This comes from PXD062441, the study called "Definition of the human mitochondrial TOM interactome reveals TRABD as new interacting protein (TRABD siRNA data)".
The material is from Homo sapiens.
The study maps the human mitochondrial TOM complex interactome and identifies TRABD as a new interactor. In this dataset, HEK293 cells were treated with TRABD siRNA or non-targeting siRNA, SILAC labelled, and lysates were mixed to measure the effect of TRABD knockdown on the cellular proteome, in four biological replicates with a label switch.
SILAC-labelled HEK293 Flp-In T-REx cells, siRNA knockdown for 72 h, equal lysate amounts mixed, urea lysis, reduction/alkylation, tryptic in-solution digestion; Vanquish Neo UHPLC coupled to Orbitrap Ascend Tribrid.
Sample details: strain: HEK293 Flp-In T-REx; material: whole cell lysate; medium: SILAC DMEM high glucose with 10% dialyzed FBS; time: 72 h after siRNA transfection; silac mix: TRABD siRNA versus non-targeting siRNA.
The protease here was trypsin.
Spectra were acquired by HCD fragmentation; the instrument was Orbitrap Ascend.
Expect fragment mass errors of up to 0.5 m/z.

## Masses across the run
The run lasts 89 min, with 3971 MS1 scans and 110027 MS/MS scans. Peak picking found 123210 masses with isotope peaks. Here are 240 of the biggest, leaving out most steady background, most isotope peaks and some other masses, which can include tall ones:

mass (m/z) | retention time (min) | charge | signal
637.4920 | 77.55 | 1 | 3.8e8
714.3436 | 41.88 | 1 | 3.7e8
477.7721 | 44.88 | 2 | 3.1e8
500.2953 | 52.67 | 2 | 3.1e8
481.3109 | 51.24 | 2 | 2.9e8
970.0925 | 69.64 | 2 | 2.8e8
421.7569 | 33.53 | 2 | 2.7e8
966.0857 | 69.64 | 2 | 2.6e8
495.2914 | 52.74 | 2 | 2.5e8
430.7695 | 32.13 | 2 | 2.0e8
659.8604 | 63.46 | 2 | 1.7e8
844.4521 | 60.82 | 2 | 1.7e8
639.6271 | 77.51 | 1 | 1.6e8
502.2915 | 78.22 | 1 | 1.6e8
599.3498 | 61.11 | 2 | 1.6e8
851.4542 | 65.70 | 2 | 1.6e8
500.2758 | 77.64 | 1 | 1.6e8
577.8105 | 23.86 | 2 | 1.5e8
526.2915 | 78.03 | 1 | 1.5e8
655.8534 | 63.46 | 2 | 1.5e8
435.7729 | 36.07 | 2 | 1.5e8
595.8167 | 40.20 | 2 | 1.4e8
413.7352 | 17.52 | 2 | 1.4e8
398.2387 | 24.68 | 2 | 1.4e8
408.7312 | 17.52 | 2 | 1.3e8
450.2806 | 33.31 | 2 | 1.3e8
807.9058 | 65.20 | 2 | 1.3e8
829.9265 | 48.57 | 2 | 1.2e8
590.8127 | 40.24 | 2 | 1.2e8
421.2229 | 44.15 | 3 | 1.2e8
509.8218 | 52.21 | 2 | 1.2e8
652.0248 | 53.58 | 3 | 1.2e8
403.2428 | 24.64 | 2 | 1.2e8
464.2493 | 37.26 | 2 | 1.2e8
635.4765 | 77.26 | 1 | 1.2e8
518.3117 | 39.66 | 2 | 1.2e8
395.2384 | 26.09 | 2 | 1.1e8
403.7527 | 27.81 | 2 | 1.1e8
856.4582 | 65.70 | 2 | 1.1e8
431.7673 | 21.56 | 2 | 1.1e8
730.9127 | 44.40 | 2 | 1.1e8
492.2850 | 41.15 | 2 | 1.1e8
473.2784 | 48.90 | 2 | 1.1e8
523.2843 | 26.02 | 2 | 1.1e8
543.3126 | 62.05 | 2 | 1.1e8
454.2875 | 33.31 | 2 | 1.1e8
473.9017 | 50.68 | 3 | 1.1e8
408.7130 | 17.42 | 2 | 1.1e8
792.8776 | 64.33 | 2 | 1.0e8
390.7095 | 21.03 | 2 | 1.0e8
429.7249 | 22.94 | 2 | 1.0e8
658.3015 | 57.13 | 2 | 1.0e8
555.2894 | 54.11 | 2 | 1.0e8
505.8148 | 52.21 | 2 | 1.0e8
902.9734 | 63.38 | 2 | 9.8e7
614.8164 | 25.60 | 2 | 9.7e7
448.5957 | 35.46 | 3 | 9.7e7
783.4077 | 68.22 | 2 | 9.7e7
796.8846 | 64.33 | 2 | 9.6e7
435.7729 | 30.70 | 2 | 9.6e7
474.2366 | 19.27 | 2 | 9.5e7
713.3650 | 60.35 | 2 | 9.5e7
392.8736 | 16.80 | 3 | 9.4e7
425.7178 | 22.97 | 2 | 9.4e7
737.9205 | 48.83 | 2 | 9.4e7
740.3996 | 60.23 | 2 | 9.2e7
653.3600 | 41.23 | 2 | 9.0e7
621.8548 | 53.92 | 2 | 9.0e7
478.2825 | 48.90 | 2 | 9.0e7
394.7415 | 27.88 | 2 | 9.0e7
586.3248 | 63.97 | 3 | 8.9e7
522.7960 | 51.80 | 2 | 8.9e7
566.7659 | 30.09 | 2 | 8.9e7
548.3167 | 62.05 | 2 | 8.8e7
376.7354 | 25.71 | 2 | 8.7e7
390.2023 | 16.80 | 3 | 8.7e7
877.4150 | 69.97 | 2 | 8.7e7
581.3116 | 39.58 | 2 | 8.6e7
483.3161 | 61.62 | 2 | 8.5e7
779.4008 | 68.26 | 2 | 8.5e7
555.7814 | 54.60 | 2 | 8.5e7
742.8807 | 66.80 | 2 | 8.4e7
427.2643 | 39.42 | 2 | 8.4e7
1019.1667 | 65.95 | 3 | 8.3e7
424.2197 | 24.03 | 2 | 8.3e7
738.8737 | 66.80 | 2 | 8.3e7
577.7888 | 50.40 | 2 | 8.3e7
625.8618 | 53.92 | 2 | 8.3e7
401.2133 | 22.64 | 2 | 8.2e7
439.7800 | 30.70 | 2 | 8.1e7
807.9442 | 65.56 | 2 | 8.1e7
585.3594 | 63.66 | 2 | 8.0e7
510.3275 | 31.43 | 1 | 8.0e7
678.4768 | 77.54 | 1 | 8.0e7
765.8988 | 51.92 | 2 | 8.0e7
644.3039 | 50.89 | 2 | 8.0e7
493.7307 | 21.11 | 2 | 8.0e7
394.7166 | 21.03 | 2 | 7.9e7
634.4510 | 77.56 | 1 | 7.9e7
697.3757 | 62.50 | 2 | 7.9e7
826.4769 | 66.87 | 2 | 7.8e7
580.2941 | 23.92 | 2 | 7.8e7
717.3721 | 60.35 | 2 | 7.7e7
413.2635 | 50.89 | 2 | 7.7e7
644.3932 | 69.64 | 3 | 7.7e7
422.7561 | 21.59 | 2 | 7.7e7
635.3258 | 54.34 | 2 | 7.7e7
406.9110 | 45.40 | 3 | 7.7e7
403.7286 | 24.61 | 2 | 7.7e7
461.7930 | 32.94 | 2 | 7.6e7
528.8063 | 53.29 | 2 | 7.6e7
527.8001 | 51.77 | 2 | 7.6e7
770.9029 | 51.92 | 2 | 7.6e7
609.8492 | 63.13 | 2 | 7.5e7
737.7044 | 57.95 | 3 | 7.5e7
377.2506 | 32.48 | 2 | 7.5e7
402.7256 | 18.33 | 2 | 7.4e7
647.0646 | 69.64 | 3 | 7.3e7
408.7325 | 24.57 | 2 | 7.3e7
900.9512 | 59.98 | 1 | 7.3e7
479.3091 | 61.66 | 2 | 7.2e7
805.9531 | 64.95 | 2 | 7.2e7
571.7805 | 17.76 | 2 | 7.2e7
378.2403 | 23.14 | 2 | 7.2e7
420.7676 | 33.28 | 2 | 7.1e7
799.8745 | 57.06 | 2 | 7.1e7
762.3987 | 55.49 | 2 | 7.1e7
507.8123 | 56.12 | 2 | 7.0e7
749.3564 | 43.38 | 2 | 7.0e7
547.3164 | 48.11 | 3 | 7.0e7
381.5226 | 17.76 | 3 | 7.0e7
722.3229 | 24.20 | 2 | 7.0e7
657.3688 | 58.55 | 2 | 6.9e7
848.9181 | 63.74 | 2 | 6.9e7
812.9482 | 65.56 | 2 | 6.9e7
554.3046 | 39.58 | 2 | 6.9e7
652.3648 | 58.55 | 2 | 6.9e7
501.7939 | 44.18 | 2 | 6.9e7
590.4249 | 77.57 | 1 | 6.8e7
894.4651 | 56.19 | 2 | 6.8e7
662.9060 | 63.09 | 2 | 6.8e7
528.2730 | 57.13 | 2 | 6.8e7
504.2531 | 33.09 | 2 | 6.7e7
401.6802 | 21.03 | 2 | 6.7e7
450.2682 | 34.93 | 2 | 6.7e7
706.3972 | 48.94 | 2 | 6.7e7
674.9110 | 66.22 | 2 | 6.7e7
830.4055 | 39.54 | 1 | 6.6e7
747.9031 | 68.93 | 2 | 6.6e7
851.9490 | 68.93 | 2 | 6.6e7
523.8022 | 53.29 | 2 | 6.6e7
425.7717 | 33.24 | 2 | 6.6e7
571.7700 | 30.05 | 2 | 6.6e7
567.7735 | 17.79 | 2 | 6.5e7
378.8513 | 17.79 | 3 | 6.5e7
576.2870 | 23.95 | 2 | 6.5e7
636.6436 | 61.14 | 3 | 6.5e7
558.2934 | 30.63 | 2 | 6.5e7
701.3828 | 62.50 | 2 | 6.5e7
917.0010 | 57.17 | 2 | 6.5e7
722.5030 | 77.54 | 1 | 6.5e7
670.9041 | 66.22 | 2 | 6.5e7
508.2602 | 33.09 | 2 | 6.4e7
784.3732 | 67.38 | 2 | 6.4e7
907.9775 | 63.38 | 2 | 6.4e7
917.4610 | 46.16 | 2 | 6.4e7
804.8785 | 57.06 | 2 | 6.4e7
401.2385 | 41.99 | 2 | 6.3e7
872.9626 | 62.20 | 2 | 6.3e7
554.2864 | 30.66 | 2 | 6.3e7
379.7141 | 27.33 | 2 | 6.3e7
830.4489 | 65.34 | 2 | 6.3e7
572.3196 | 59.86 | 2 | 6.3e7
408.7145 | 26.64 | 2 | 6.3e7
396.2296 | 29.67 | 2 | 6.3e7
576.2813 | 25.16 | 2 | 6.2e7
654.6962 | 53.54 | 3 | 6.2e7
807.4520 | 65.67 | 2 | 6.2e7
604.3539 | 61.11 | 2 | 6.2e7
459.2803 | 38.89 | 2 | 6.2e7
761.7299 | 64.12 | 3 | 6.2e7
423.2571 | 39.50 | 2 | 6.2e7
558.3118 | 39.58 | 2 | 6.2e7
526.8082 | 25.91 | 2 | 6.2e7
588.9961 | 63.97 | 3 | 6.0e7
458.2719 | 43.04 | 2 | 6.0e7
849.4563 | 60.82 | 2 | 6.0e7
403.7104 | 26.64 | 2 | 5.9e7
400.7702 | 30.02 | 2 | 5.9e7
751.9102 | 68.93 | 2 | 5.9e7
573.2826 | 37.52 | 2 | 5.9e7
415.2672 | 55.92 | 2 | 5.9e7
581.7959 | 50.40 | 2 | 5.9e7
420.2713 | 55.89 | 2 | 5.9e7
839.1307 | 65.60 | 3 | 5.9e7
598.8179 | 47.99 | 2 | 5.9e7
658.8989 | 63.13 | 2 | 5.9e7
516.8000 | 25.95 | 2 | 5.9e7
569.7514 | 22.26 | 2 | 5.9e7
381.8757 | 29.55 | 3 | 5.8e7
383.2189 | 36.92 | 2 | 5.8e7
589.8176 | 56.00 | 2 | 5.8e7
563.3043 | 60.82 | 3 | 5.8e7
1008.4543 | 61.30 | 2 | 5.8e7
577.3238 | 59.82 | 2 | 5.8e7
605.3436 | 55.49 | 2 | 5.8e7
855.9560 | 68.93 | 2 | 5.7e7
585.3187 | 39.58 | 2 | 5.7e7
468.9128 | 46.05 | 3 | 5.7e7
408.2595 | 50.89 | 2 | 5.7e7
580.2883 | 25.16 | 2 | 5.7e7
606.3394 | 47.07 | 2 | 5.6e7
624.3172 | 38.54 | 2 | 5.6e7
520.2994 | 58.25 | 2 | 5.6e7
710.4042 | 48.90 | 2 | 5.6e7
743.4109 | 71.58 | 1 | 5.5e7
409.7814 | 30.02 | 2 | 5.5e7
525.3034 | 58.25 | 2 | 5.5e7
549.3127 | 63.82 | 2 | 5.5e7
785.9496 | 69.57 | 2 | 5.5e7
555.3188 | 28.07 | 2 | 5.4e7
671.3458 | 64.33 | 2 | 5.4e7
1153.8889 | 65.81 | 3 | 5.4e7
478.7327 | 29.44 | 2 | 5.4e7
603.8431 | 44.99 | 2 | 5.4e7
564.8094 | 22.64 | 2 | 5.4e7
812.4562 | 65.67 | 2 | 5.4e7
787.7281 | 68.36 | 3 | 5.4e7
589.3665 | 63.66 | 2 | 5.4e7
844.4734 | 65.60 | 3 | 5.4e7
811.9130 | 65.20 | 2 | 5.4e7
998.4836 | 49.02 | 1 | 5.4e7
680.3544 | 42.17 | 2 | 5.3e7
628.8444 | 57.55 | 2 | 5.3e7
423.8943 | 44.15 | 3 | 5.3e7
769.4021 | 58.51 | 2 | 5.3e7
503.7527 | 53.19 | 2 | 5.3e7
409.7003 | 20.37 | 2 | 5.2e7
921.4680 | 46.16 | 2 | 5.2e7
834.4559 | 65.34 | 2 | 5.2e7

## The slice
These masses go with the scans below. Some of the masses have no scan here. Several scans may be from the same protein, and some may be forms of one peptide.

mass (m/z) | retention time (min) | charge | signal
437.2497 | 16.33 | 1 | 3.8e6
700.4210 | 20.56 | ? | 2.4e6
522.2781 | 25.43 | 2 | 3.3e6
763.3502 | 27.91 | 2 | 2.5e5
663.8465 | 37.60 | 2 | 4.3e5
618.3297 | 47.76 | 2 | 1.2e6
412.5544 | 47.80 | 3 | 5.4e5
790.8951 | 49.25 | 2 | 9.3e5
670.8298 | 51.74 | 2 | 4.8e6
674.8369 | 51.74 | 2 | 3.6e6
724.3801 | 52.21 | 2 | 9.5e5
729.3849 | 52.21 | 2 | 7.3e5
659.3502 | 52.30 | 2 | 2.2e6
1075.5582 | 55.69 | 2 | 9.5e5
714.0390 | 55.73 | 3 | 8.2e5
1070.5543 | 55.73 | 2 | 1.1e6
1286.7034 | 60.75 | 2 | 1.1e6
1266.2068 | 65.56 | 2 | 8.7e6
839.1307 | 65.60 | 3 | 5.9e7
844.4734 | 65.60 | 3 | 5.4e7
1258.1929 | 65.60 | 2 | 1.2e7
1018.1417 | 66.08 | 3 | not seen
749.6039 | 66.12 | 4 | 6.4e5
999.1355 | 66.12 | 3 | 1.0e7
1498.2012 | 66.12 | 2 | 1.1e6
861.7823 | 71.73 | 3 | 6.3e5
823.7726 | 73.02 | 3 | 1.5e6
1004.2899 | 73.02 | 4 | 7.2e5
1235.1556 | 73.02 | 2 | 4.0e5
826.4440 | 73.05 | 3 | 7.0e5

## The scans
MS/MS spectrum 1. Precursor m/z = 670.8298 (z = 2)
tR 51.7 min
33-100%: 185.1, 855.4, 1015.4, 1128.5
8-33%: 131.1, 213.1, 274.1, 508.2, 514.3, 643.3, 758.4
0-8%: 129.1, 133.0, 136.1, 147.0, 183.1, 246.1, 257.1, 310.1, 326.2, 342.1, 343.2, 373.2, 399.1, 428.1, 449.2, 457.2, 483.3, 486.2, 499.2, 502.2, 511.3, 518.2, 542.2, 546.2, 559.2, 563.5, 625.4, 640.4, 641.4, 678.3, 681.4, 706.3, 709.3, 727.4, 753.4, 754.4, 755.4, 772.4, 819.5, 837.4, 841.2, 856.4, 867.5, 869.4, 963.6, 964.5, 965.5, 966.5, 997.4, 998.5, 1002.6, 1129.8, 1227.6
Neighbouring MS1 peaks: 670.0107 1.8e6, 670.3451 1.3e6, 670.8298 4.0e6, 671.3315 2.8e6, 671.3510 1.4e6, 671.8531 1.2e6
Fragment ions: y1 = 147.0; y2 = 310.1; y3 = 457.2; y4 = 514.3; y5 = 643.3; y6 = 758.4; y7 = 855.4; y8 = 1015.4; y8^2 = 508.2; y9 = 1128.5; y10 = 1227.6; b2 = 213.1; b3 = 326.2; b4 = 486.2; y1-H2O = 129.1; y5-H2O = 625.4; y7-H2O = 837.4; y8-H2O = 997.4; y8-NH3 = 998.5; a2 = 185.1; immonium Y = 136.1
First choice: LVIC[+57.0215]PDEGFYK
Confidence: 99%
Protein: NEDD8-conjugating enzyme Ubc12 (UBE2M, P61081)

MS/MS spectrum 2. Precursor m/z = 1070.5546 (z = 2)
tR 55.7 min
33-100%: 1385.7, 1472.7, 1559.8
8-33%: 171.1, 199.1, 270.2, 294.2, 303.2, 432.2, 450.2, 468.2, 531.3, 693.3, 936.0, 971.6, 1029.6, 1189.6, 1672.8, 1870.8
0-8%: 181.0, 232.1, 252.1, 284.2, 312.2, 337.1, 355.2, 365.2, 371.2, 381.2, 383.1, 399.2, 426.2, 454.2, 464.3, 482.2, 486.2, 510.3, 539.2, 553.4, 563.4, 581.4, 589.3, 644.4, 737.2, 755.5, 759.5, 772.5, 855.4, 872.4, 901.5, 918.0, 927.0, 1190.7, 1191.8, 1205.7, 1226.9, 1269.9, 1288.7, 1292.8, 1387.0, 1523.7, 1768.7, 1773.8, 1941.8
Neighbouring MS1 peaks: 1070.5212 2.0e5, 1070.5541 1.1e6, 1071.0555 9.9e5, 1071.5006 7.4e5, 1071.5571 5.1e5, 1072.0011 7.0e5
Fragment ions: y2 = 232.1; y3 = 303.2; y4 = 432.2; y5 = 531.3; y6 = 644.4; y7 = 772.5; y8 = 901.5; y9 = 1029.6; y10 = 1189.6; y11 = 1288.7; y12 = 1385.7; y12^2 = 693.3; y13 = 1472.7; y14 = 1559.8; y15 = 1672.8; y16 = 1773.8; y17 = 1870.8; y17^2 = 936.0; y18^2 = 971.6; b2 = 199.1; b3 = 270.2; b5 = 468.2; b6 = 581.4; y17-H2O^2 = 927.0; b3-H2O = 252.1; b5-H2O = 450.2; b6-H2O = 563.4; a2 = 171.1; a6 = 553.4; y10 M+1 = 1190.7
First choice: VVAPTISSPVC[+57.0215]QEQLVEAGR
Confidence: 99%
Protein: Talin-1 (TLN1, Q9Y490)

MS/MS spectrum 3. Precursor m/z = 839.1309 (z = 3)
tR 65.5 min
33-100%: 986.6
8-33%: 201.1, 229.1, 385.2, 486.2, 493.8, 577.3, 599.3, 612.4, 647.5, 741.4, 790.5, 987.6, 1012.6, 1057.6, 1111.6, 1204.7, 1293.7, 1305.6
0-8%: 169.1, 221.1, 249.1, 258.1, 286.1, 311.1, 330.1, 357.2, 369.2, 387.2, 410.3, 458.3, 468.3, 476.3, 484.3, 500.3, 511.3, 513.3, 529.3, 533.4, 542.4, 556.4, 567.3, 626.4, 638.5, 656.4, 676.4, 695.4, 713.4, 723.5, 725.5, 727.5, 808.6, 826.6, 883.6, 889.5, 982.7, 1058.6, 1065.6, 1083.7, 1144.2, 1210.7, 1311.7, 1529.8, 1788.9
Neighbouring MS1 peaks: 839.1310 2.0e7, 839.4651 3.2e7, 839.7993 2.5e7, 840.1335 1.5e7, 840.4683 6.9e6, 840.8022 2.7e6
Fragment ions: y4 = 476.3; y5 = 577.3; y6 = 676.4; y7 = 790.5; y8 = 889.5; y9 = 986.6; y9^2 = 493.8; y10 = 1057.6; y10^2 = 529.3; y11 = 1204.7; y12 = 1305.6; y17 = 1788.9; y20^2 = 1065.6; y22^2 = 1144.2; b2 = 229.1; b3 = 330.1; b4 = 387.2; b5 = 486.2; b6 = 599.3; b7 = 727.5; b10 = 1012.6; b11 = 1111.6; b11^2 = 556.4; b12 = 1210.7; b13 = 1311.7; b13^2 = 656.4; b15 = 1529.8; y3-H2O = 357.2; b4-H2O = 369.2; b5-H2O = 468.3; b13-H2O = 1293.7; b13-H2O^2 = 647.5; a2 = 201.1; a11 = 1083.7; y9 M+1 = 987.6; y10 M+1 = 1058.6
First choice: VETGVLKPGMVVTFAPVNVTTEVK
Confidence: 99%
Protein: Elongation factor 1-alpha 1 (EEF1A1, P68104) (or a close relative)

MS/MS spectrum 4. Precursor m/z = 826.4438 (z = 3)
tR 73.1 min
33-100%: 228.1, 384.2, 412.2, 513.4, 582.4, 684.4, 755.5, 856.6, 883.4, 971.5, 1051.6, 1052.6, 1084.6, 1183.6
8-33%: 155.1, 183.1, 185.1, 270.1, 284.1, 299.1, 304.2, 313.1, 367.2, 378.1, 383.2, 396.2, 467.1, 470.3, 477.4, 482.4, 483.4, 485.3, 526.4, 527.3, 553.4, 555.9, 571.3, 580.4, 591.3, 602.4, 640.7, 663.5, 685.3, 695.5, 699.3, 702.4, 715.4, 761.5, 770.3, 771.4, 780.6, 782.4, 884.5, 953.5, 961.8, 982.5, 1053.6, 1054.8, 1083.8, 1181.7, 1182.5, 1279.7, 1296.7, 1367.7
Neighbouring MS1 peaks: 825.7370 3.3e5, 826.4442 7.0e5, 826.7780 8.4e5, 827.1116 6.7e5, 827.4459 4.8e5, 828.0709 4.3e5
Fragment ions: y1 = 155.1; y2 = 270.1; y3 = 383.2; y4 = 482.4; y6 = 684.4; y7 = 755.5; y8 = 856.6; y9 = 971.5; y10 = 1084.6; y11 = 1183.6; y12 = 1296.7; y13 = 1367.7; b3 = 228.1; b5 = 412.2; b6 = 513.4; b8 = 715.4; b10 = 883.4; b11 = 982.5; b12^2 = 555.9; b13 = 1181.7; b13^2 = 591.3; y5-NH3 = 580.4; y9-H2O = 953.5; y12-NH3 = 1279.7; a6 = 485.3; b4 or y5^2 = 299.1; b7-H2O or b13-H2O^2 = 582.4; y6 M+1 = 685.3; b10 M+1 = 884.5; b13 M+1 = 1182.5
First choice: GVAALTSDPAVQAIVLDTASDVLDK[+8.0142]
Confidence: 99%
Protein: Talin-1 (TLN1, Q9Y490)

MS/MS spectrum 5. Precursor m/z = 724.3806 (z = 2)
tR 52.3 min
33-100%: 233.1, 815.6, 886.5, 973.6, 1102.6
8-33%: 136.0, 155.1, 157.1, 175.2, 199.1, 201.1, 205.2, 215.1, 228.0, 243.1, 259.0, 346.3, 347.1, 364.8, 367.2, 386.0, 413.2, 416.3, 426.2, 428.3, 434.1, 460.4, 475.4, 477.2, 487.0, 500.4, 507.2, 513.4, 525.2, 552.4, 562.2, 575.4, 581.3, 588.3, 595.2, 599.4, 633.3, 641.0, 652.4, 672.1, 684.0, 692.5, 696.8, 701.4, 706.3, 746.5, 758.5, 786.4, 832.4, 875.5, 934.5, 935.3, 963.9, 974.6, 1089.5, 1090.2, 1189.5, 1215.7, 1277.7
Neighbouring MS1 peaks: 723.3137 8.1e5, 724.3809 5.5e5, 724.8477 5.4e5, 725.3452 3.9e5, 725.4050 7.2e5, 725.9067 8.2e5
Fragment ions: y1 = 175.2; y3 = 347.1; y5 = 588.3; y6 = 701.4; y7 = 758.5; y8 = 815.6; y9 = 886.5; y10 = 973.6; y11 = 1102.6; y12 = 1215.7; b2 = 233.1; b3 = 346.3; b5 = 562.2; b6 = 633.3; y1-H2O = 157.1; b2-H2O = 215.1; a2 = 205.2; y4 or b4 = 475.4; y10 M+1 = 974.6
First choice: TMLESAGGLIQTAR
Confidence: 99%
Protein: Talin-1 (TLN1, Q9Y490)

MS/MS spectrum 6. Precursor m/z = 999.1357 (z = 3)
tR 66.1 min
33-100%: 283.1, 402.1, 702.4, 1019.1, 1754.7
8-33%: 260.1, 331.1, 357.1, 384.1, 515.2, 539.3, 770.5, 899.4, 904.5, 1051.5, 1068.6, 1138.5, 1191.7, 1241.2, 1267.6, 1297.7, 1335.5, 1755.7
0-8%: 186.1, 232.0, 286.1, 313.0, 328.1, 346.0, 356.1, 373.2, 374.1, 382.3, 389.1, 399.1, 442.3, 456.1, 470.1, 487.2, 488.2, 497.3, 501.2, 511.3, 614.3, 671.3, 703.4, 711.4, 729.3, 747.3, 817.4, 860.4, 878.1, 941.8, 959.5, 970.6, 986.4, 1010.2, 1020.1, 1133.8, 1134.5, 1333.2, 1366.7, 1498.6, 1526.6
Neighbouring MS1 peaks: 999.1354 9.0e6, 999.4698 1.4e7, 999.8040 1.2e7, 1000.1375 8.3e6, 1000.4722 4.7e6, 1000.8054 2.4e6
Fragment ions: y4 = 442.3; y5 = 539.3; y6 = 702.4; y7 = 817.4; y8 = 904.5; y9 = 1051.5; y10 = 1138.5; y11 = 1267.6; y12 = 1366.7; y13 = 1526.6; y15 = 1754.7; y15^2 = 878.1; y16^2 = 941.8; y17^2 = 970.6; y18^2 = 1019.1; y19^2 = 1068.6; y20^2 = 1134.5; y21^2 = 1191.7; y22^2 = 1241.2; y23^2 = 1297.7; y24^2 = 1333.2; b3 = 260.1; b4 = 331.1; b5 = 402.1; b6 = 515.2; b7 = 614.3; b8 = 729.3; b9 = 860.4; b10 = 959.5; y3-NH3 = 328.1; b4-H2O = 313.0; b5-H2O = 384.1; b6-H2O = 497.3; b8-H2O = 711.4; a5 = 374.1; y6 M+1 = 703.4; y15 M+1 = 1755.7
First choice: SGDAAIVDMVPGKPMC[+57.0215]VESFSDYPPLGR
Confidence: 99%
Protein: Elongation factor 1-alpha 1 (EEF1A1, P68104) (or a close relative)

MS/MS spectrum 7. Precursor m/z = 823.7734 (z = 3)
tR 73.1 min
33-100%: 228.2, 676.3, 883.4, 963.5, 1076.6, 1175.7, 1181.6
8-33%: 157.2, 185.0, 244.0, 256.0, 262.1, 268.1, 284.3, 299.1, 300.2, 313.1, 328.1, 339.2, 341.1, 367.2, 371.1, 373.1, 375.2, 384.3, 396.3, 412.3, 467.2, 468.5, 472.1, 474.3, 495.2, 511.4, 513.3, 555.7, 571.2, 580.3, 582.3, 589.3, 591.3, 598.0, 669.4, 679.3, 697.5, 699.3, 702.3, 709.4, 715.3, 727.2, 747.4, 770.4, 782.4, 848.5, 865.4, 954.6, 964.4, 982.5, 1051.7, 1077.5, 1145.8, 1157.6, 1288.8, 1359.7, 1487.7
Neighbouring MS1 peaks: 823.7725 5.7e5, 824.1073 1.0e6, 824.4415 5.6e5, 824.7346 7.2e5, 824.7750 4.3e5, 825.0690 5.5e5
Against scan 4, the neutral mass is about 8.01 Da lighter. The peaks in common include that scan's b5, b6, b8, b10, b11, b12^2, b13 and b13^2. Shifted by that mass: scan 4's y2 to 262.1, y3 to 375.2, y4 to 474.3, y6 to 676.3, y7 to 747.4.
Fragment ions: y2 = 262.1; y3 = 375.2; y4 = 474.3; y5 = 589.3; y6 = 676.3; y7 = 747.4; y8 = 848.5; y9 = 963.5; y10 = 1076.6; y11 = 1175.7; y12 = 1288.8; y13 = 1359.7; y14 = 1487.7; b2 = 157.2; b3 = 228.2; b4 = 299.1; b5 = 412.3; b6 = 513.3; b8 = 715.3; b10 = 883.4; b11 = 982.5; b12^2 = 555.7; b13 = 1181.6; b13^2 = 591.3; b15^2 = 697.5; b10-H2O = 865.4; a5 = 384.3; b7-H2O or b13-H2O^2 = 582.3; y11-H2O or y23^2 = 1157.6; y9 M+1 = 964.4; y10 M+1 = 1077.5
First choice: GVAALTSDPAVQAIVLDTASDVLDK
Confidence: 99%
Protein: Talin-1 (TLN1, Q9Y490)

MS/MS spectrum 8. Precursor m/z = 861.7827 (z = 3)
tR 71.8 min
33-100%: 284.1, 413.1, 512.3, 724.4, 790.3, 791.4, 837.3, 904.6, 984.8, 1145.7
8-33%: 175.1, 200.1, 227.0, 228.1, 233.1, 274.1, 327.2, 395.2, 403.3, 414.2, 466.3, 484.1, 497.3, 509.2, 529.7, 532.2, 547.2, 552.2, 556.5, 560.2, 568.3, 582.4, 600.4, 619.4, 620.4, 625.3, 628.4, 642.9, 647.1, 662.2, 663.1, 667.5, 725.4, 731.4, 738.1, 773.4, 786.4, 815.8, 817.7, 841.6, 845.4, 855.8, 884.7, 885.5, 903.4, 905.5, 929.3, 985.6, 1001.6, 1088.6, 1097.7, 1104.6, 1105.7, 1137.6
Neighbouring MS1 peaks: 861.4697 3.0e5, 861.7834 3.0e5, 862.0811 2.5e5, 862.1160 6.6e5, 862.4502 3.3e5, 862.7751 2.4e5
Fragment ions: y3 = 327.2; y5 = 497.3; y6 = 568.3; y7 = 731.4; y8 = 845.4; y10 = 1088.6; y11 = 1145.7; b7 = 600.4; b9 = 841.6; b14-H2O^2 = 647.1; precursor-H2O^3 = 855.8
First choice: AVSSAIAQLLGEVAQGNENYAGIAAR[+10.0083]
Confidence: 90%
Protein: Talin-1 (TLN1, Q9Y490)

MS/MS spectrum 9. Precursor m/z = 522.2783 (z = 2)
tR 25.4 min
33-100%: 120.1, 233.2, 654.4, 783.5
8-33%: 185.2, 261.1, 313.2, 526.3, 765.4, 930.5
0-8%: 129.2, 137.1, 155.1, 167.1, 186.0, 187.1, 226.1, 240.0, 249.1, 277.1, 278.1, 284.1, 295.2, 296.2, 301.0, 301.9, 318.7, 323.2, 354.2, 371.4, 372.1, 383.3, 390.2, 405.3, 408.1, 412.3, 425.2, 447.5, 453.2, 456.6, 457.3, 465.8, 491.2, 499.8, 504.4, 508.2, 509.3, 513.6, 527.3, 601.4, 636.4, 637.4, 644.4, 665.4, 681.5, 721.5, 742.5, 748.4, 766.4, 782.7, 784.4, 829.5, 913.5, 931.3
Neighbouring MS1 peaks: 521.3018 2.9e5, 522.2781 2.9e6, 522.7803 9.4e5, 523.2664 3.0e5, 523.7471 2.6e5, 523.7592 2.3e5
Fragment ions: y1 = 185.2; y2 = 313.2; y3 = 412.3; y4 = 526.3; y5 = 654.4; y6 = 783.5; y7 = 930.5; y7^2 = 465.8; b2 = 261.1; y1-H2O = 167.1; y2-H2O = 295.2; y4-NH3 = 509.3; y5-H2O = 636.4; y5-NH3 = 637.4; y6-H2O = 765.4; y7-NH3 = 913.5; a2 = 233.2; immonium F = 120.1; y4 M+1 = 527.3; y6 M+1 = 784.4; y7 M+1 = 931.3
First choice: LFEQNVQR[+10.0083]
Confidence: 99%
Protein: NEDD8-conjugating enzyme Ubc12 (UBE2M, P61081)

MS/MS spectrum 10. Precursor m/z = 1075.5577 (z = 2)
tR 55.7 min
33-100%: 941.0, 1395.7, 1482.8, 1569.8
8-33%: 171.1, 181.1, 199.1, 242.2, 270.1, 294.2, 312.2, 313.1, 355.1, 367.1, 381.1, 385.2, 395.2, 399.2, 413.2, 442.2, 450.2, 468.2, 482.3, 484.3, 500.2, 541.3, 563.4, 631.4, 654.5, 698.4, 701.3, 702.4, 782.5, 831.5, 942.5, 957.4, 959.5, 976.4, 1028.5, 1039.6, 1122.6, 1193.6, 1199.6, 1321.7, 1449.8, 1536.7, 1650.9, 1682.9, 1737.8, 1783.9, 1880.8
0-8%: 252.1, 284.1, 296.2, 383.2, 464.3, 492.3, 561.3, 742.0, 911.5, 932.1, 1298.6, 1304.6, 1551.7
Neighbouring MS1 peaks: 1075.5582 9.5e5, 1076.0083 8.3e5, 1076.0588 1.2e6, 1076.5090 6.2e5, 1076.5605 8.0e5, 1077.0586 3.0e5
Against scan 2, the neutral mass is about 10.01 Da heavier. Recurring here: that scan's b2, b3 and b5. Moved by the same mass: scan 2's y3 to 313.1, y4 to 442.2, y5 to 541.3, y6 to 654.5, y7 to 782.5.
Fragment ions: y3 = 313.1; y4 = 442.2; y5 = 541.3; y6 = 654.5; y7 = 782.5; y8 = 911.5; y9 = 1039.6; y10 = 1199.6; y11 = 1298.6; y12 = 1395.7; y12^2 = 698.4; y13 = 1482.8; y13^2 = 742.0; y14 = 1569.8; y15 = 1682.9; y16 = 1783.9; y17 = 1880.8; y17^2 = 941.0; y18^2 = 976.4; b2 = 199.1; b3 = 270.1; b4 = 367.1; b5 = 468.2; y3-NH3 = 296.2; y14-H2O = 1551.7; y17-H2O^2 = 932.1; b2-H2O = 181.1; b3-H2O = 252.1; b5-H2O = 450.2; b6-H2O = 563.4; a2 = 171.1; y2 or a3 = 242.2
First choice: VVAPTISSPVC[+57.0215]QEQLVEAGR[+10.0083]
Confidence: 99%
Protein: Talin-1 (TLN1, Q9Y490)

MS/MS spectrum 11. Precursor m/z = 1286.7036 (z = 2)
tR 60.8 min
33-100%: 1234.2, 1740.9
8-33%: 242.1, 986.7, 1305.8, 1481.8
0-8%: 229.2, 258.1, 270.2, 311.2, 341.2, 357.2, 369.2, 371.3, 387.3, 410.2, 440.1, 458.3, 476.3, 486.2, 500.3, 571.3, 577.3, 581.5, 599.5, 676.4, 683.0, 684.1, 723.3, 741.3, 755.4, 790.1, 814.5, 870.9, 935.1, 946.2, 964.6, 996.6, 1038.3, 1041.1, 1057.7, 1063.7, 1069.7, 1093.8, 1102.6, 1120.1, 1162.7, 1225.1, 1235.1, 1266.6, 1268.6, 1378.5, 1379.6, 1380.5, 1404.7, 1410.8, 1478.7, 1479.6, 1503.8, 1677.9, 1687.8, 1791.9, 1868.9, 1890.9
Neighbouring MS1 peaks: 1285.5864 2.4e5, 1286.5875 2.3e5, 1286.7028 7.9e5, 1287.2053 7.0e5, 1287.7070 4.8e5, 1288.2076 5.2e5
Compared with scan 3, the neutral mass is about 57.02 Da heavier. Shared peaks include scan 3's b5, b6, y4, y5, y6, y9, y10 and y12. Shifted by that mass, divided by the ion's charge: scan 3's b10 to 1069.7, y20^2 to 1093.8.
Fragment ions: y4 = 476.3; y5 = 577.3; y6 = 676.4; y9 = 986.7; y10 = 1057.7; y12 = 1305.8; y20^2 = 1093.8; b4 = 387.3; b5 = 486.2; b6 = 599.5; b10 = 1069.7; b4-H2O = 369.2; b6-H2O = 581.5
First choice: VETGVLKPGM[+57.0215]VVTFAPVNVTTEVK
Confidence: 55%
Other contenders: VETGVLK[+57.0215]PGMVVTFAPVNVTTEVK, probability 15%
The site of the modification is ambiguous.
Protein: Elongation factor 1-alpha 1 (EEF1A1, P68104) (or a close relative), if the peptide is right

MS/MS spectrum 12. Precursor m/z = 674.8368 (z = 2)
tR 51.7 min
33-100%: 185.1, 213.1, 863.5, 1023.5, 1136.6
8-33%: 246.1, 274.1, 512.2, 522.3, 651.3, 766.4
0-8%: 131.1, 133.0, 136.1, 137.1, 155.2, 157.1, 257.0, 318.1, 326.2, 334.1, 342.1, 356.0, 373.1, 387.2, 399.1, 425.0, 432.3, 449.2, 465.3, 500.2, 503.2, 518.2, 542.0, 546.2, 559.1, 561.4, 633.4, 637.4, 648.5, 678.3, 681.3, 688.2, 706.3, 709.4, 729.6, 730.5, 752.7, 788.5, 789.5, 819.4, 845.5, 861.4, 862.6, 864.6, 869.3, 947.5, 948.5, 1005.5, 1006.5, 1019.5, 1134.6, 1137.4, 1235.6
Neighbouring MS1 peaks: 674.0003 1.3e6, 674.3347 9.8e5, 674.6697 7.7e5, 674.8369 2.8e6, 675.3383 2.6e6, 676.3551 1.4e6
Relative to scan 1, this peptide measures about 8.01 Da heavier. Shared peaks include scan 1's b2. Moved by the same mass: that scan's y1 to 155.2, y2 to 318.1, y3 to 465.3, y4 to 522.3, y5 to 651.3.
Fragment ions: y1 = 155.2; y2 = 318.1; y3 = 465.3; y4 = 522.3; y5 = 651.3; y6 = 766.4; y7 = 863.5; y7^2 = 432.3; y8 = 1023.5; y8^2 = 512.2; y9 = 1136.6; y10 = 1235.6; b2 = 213.1; y5-H2O = 633.4; y7-H2O = 845.5; y8-H2O = 1005.5; a2 = 185.1; immonium Y = 136.1; y7 M+1 = 864.6; y9 M+1 = 1137.4
First choice: LVIC[+57.0215]PDEGFYK[+8.0142]
Confidence: 99%
Protein: NEDD8-conjugating enzyme Ubc12 (UBE2M, P61081)

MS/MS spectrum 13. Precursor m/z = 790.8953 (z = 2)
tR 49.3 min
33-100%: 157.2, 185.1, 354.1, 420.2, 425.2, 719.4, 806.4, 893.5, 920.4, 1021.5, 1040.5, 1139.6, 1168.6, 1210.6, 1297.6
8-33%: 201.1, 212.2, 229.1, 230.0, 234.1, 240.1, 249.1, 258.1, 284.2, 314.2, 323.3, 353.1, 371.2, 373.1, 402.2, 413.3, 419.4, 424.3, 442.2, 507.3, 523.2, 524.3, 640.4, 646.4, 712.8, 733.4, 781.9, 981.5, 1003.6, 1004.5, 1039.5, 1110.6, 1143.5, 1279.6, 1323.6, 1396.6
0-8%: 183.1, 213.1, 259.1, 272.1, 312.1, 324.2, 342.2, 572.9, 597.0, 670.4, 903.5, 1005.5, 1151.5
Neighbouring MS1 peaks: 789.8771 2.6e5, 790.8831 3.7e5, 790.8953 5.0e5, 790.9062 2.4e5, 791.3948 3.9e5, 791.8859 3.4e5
Fragment ions: y3 = 323.3; y4 = 420.2; y6 = 646.4; y7 = 733.4; y8 = 893.5; y9 = 1040.5; y10 = 1139.6; y11 = 1210.6; y12 = 1323.6; b2 = 258.1; b3 = 371.2; b4 = 442.2; y4-H2O = 402.2; y11-H2O^2 = 597.0; b2-H2O = 240.1; b3-H2O = 353.1; b3-NH3 = 354.1; b4-H2O = 424.3; b4-NH3 = 425.2; b5-H2O = 523.2; b5-NH3 = 524.3; b6-H2O = 670.4; b10-H2O = 1143.5; a2 = 230.0; a9 = 1004.5; precursor-H2O^2 = 781.9
First choice: QELAVFC[+57.0215]SPEPPAK[+8.0142]
Confidence: 99%
Protein: Talin-1 (TLN1, Q9Y490)

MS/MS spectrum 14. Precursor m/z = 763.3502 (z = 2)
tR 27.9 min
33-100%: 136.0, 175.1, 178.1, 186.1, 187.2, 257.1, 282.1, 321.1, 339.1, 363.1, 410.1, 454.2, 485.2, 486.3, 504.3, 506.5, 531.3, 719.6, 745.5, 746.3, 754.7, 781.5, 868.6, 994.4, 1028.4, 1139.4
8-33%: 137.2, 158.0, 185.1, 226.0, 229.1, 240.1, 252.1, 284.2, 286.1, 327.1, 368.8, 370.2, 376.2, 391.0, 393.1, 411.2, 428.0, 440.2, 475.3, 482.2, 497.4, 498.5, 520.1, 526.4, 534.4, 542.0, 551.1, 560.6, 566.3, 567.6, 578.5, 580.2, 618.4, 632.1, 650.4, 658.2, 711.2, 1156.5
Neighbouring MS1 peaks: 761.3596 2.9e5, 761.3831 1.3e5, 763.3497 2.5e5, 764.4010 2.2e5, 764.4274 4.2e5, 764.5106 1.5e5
Fragment ions: y4 = 482.2; y7 = 781.5; y8 = 868.6; y9 = 1028.4; y10 = 1156.5; b2 = 186.1; b3 = 257.1; b4 = 370.2; b5 = 498.5; b6 = 658.2; b7 = 745.5; y5-NH3 = 580.2; a2 = 158.0; a3 = 229.1; precursor-H2O^2 = 754.7; immonium Y = 136.0
First choice: [+57.0215]-AGALQC[+57.0215]SPSDAYTK
Confidence: 65%
Protein: Talin-1 (TLN1, Q9Y490), if the peptide is right

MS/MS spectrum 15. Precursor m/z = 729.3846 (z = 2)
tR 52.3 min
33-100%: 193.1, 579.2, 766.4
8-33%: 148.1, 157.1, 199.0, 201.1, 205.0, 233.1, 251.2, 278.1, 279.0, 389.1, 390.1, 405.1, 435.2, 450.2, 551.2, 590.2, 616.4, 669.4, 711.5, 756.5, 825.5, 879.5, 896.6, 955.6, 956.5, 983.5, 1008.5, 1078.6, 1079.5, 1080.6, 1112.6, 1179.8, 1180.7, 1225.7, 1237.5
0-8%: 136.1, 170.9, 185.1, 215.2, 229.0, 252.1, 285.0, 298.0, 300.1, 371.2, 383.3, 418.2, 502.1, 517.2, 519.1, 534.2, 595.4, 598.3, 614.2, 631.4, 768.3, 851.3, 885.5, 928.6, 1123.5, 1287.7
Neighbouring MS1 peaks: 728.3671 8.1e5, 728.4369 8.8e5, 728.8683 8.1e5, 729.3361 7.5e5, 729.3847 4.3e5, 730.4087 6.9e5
Against scan 5, the neutral mass is about 10.01 Da heavier. Shared peaks include scan 5's b2. Shifted by that mass: that scan's y1 to 185.1, y5 to 598.3, y6 to 711.5, y8 to 825.5, y9 to 896.6.
Fragment ions: y1 = 185.1; y5 = 598.3; y6 = 711.5; y8 = 825.5; y9 = 896.6; y10 = 983.5; y11 = 1112.6; y12 = 1225.7; b2 = 233.1; y9-NH3 = 879.5; b2-H2O = 215.2; b10-H2O = 955.6; b10-NH3 = 956.5; a2 = 205.0; a5 = 534.2
First choice: TMLESAGGLIQTAR[+10.0083]
Confidence: 99%
Protein: Talin-1 (TLN1, Q9Y490)

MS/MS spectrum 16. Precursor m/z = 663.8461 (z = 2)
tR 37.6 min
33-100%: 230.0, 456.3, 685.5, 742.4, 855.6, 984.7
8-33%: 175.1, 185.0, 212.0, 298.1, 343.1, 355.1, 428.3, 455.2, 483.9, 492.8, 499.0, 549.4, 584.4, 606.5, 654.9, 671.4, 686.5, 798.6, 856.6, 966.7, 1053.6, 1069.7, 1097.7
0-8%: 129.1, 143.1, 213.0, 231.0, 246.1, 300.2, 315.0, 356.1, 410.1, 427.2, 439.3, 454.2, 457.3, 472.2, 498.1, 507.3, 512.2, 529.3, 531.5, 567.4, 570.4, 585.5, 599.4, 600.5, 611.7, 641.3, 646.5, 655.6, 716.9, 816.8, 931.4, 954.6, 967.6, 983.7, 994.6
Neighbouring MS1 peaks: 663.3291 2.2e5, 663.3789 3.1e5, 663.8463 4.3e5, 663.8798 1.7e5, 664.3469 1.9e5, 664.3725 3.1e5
Fragment ions: y5 = 570.4; y6 = 671.4; y7 = 742.4; y8 = 855.6; y8^2 = 428.3; y9 = 954.6; y10 = 1069.7; b4 = 472.2; b3-H2O = 355.1; b4-H2O = 454.2; b4-NH3 = 455.2; b5-H2O = 567.4; a2 = 230.0; precursor-H2O^2 = 654.9; y8 M+1 = 856.6
First choice: QEDVIATANLSR[+10.0083]
Confidence: 99%
Protein: Talin-1 (TLN1, Q9Y490) (or a close relative)

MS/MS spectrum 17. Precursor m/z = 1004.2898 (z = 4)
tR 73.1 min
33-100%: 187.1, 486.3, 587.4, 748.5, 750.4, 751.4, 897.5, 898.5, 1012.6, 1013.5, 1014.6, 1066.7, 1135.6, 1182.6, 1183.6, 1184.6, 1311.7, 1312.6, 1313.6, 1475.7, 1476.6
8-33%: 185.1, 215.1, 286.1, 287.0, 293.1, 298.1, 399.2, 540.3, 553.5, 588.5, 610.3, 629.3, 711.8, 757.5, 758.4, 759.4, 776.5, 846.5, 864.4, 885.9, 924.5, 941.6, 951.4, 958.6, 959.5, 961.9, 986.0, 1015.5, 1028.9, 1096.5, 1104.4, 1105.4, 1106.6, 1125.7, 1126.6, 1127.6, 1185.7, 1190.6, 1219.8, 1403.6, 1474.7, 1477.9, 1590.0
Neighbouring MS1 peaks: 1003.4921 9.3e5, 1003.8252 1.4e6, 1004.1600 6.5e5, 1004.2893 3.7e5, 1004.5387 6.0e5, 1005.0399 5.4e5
Fragment ions: y12^2 = 748.5; y19^2 = 1135.6; y19^3 = 757.5; y23^3 = 924.5; y25^3 = 986.0; y26^3 = 1028.9; y27^3 = 1066.7; y28^3 = 1104.4; y32^3 = 1219.8; b25^3 = 885.9; y3-H2O = 399.2; y19-H2O^2 = 1126.6
First choice: DGNASGTTLLEALDC[+57.0215]ILPPTR[+10.0083]PTDK[+8.0142]PLR[+10.0083]LPLQDVYK[+8.0142]
Confidence: 60%
Protein: Elongation factor 1-alpha 1 (EEF1A1, P68104) (or a close relative), if the peptide is right

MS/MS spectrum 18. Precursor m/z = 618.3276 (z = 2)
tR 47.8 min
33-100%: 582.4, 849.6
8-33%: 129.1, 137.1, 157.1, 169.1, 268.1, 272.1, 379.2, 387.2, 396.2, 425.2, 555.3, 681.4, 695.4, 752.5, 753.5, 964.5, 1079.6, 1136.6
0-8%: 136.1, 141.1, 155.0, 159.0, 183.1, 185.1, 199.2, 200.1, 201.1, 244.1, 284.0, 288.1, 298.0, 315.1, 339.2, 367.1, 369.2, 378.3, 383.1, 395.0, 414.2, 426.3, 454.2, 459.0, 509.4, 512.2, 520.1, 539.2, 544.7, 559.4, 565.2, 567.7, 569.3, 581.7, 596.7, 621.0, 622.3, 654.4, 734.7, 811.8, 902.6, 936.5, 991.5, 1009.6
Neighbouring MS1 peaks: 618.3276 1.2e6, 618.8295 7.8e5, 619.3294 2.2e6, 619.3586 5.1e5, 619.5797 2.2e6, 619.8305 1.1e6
Fragment ions: y1 = 155.0; y2 = 268.1; y3 = 396.2; y4 = 582.4; y5 = 681.4; y6 = 752.5; y7 = 849.6; y7^2 = 425.2; y8 = 964.5; y9 = 1079.6; y10 = 1136.6; b2 = 157.1; b3 = 272.1; b4 = 387.2; b6 = 555.3; b7 = 654.4; y1-H2O = 137.1; y3-H2O = 378.3; y3-NH3 = 379.2; b4-H2O = 369.2; a2 = 129.1; a3 = 244.1; immonium W = 159.0; y6 M+1 = 753.5
First choice: VGDDPAVWQLK[+8.0142]
Confidence: 99%
Protein: Talin-1 (TLN1, Q9Y490)

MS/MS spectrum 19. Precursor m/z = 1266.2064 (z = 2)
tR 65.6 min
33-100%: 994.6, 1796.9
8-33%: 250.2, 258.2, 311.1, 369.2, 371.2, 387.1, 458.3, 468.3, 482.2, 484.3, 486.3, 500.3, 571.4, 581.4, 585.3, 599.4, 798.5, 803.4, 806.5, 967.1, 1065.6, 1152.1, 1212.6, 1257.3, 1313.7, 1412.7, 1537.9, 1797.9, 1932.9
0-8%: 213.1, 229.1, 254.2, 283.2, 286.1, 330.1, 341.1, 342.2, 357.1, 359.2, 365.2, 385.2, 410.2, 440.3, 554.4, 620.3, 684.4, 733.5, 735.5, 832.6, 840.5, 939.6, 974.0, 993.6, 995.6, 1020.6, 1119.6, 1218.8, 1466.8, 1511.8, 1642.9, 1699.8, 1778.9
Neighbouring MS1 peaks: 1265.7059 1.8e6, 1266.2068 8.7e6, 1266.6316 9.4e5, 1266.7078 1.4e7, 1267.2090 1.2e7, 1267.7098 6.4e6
Relative to scan 3, this peptide measures about 16.03 Da heavier. The peaks in common include scan 3's b2, b3, b4, b5 and b6. Shifted by that mass, divided by the ion's charge: that scan's y22^2 to 1152.1.
Fragment ions: y2 = 254.2; y4 = 484.3; y5 = 585.3; y6 = 684.4; y7 = 798.5; y9 = 994.6; y10 = 1065.6; y11 = 1212.6; y12 = 1313.7; y13 = 1412.7; y14 = 1511.8; y15 = 1642.9; y16 = 1699.8; y17 = 1796.9; y18 = 1932.9; y18^2 = 967.1; y22^2 = 1152.1; b2 = 229.1; b3 = 330.1; b4 = 387.1; b5 = 486.3; b6 = 599.4; b7 = 735.5; b8 = 832.6; b10 = 1020.6; b11 = 1119.6; b12 = 1218.8; b14 = 1466.8; b15 = 1537.9; b19^2 = 974.0; y3-H2O = 365.2; y17-H2O = 1778.9; b4-H2O = 369.2; b5-H2O = 468.3; b6-H2O = 581.4; a4 = 359.2; a5 = 458.3; a6 = 571.4; precursor-H2O^2 = 1257.3; y9 M+1 = 995.6; y17 M+1 = 1797.9
First choice: VETGVLK[+8.0142]PGMVVTFAPVNVTTEVK[+8.0142]
Confidence: 99%
Protein: Elongation factor 1-alpha 1 (EEF1A1, P68104) (or a close relative)

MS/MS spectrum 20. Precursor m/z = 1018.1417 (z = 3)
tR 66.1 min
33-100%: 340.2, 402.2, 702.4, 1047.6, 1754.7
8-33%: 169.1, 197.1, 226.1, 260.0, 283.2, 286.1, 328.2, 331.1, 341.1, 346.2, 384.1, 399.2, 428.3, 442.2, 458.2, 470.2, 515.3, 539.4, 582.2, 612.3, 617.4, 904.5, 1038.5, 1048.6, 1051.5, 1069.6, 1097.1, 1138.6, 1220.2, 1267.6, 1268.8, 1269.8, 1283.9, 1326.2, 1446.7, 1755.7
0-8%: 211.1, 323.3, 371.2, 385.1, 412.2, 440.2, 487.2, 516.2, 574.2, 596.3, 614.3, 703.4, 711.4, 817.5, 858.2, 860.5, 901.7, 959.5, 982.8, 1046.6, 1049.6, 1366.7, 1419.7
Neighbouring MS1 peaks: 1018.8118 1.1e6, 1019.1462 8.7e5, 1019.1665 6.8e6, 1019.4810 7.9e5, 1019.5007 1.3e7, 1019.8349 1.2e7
Fragment ions: y4 = 442.2; y5 = 539.4; y6 = 702.4; y7 = 817.5; y8 = 904.5; y9 = 1051.5; y10 = 1138.6; y11 = 1267.6; y12 = 1366.7; y15 = 1754.7; y18^2 = 1047.6; y19^2 = 1097.1; y21^2 = 1220.2; y22^2 = 1269.8; y23^2 = 1326.2; b3 = 260.0; b4 = 331.1; b5 = 402.2; b6 = 515.3; b7 = 614.3; b9 = 860.5; b10 = 959.5; y3-NH3 = 328.2; b5-H2O = 384.1; b7-H2O = 596.3; b8-H2O = 711.4; a6 = 487.2; b11-H2O or y18-H2O^2 = 1038.5; b5-H2O M+1 = 385.1; y6 M+1 = 703.4; y11 M+1 = 1268.8; y15 M+1 = 1755.7
First choice: SGDAAIVDMVPGK[+57.0215]PMC[+57.0215]VESFSDYPPLGR
Confidence: 50%
Other contenders: SGDAAIVDMVPGKPM[+57.0215]C[+57.0215]VESFSDYPPLGR, probability 25%
The site of the modification is ambiguous.
Protein: Elongation factor 1-alpha 1 (EEF1A1, P68104) (or a close relative), if the peptide is right

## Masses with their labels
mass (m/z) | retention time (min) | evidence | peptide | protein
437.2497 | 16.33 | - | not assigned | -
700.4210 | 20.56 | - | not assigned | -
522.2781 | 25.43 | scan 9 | LFEQNVQR[+10.0083] | UBE2M
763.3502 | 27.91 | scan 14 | [+57.0215]-AGALQC[+57.0215]SPSDAYTK (uncertain) | TLN1, if the peptide is right
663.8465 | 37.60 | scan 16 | QEDVIATANLSR[+10.0083] | TLN1 (or a close relative)
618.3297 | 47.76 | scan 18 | VGDDPAVWQLK[+8.0142] | TLN1
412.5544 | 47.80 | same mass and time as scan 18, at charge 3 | VGDDPAVWQLK[+8.0142] | TLN1
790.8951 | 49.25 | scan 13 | QELAVFC[+57.0215]SPEPPAK[+8.0142] | TLN1
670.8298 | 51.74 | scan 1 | LVIC[+57.0215]PDEGFYK | UBE2M
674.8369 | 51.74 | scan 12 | LVIC[+57.0215]PDEGFYK[+8.0142] | UBE2M
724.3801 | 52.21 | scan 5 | TMLESAGGLIQTAR | TLN1
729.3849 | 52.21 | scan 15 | TMLESAGGLIQTAR[+10.0083] | TLN1
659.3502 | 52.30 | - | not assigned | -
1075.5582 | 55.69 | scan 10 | VVAPTISSPVC[+57.0215]QEQLVEAGR[+10.0083] | TLN1
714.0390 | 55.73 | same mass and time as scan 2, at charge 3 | VVAPTISSPVC[+57.0215]QEQLVEAGR | TLN1
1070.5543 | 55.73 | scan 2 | VVAPTISSPVC[+57.0215]QEQLVEAGR | TLN1
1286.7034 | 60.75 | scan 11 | VETGVLKPGM[+57.0215]VVTFAPVNVTTEVK (uncertain) | EEF1A1 (or a close relative), if the peptide is right
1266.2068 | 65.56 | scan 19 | VETGVLK[+8.0142]PGMVVTFAPVNVTTEVK[+8.0142] | EEF1A1 (or a close relative)
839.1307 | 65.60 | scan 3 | VETGVLKPGMVVTFAPVNVTTEVK | EEF1A1 (or a close relative)
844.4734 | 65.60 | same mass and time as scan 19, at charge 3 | VETGVLK[+8.0142]PGMVVTFAPVNVTTEVK[+8.0142] | EEF1A1 (or a close relative)
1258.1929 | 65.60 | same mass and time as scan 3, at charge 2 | VETGVLKPGMVVTFAPVNVTTEVK | EEF1A1 (or a close relative)
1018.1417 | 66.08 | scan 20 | SGDAAIVDMVPGK[+57.0215]PMC[+57.0215]VESFSDYPPLGR (only a guess) | EEF1A1 (or a close relative), if the peptide is right
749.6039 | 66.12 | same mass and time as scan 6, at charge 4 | SGDAAIVDMVPGKPMC[+57.0215]VESFSDYPPLGR | EEF1A1 (or a close relative)
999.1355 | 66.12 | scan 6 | SGDAAIVDMVPGKPMC[+57.0215]VESFSDYPPLGR | EEF1A1 (or a close relative)
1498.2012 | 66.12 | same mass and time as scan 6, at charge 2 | SGDAAIVDMVPGKPMC[+57.0215]VESFSDYPPLGR | EEF1A1 (or a close relative)
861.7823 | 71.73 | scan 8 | AVSSAIAQLLGEVAQGNENYAGIAAR[+10.0083] | TLN1
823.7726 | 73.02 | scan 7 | GVAALTSDPAVQAIVLDTASDVLDK | TLN1
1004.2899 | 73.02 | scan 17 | DGNASGTTLLEALDC[+57.0215]ILPPTR[+10.0083]PTDK[+8.0142]PLR[+10.0083]LPLQDVYK[+8.0142] (uncertain) | EEF1A1 (or a close relative), if the peptide is right
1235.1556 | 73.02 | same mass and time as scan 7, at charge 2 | GVAALTSDPAVQAIVLDTASDVLDK | TLN1
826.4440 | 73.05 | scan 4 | GVAALTSDPAVQAIVLDTASDVLDK[+8.0142] | TLN1

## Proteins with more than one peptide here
- Scans 1, 9 and 12: 2 peptides of NEDD8-conjugating enzyme Ubc12 (UBE2M, P61081). These scans cover residues 62-72 and 159-166 of its 183 residues.
- Scans 2, 4, 5, 7, 8, 10, 13, 15, 16 and 18: 7 peptides of Talin-1 (TLN1, Q9Y490). These scans cover residues 722-741, 1097-1122, 1137-1161, 1605-1618, 2105-2115, 2155-2168 and 2198-2209 of its 2541 residues. 1 of the peptides could also come from a close relative. Scan 14 may belong here too.
- Scans 3, 6 and 19: 2 peptides of Elongation factor 1-alpha 1 (EEF1A1, P68104). These scans cover residues 267-290 and 396-423 of its 462 residues. Each could also come from a close relative. Scans 11, 17 and 20 may belong here too.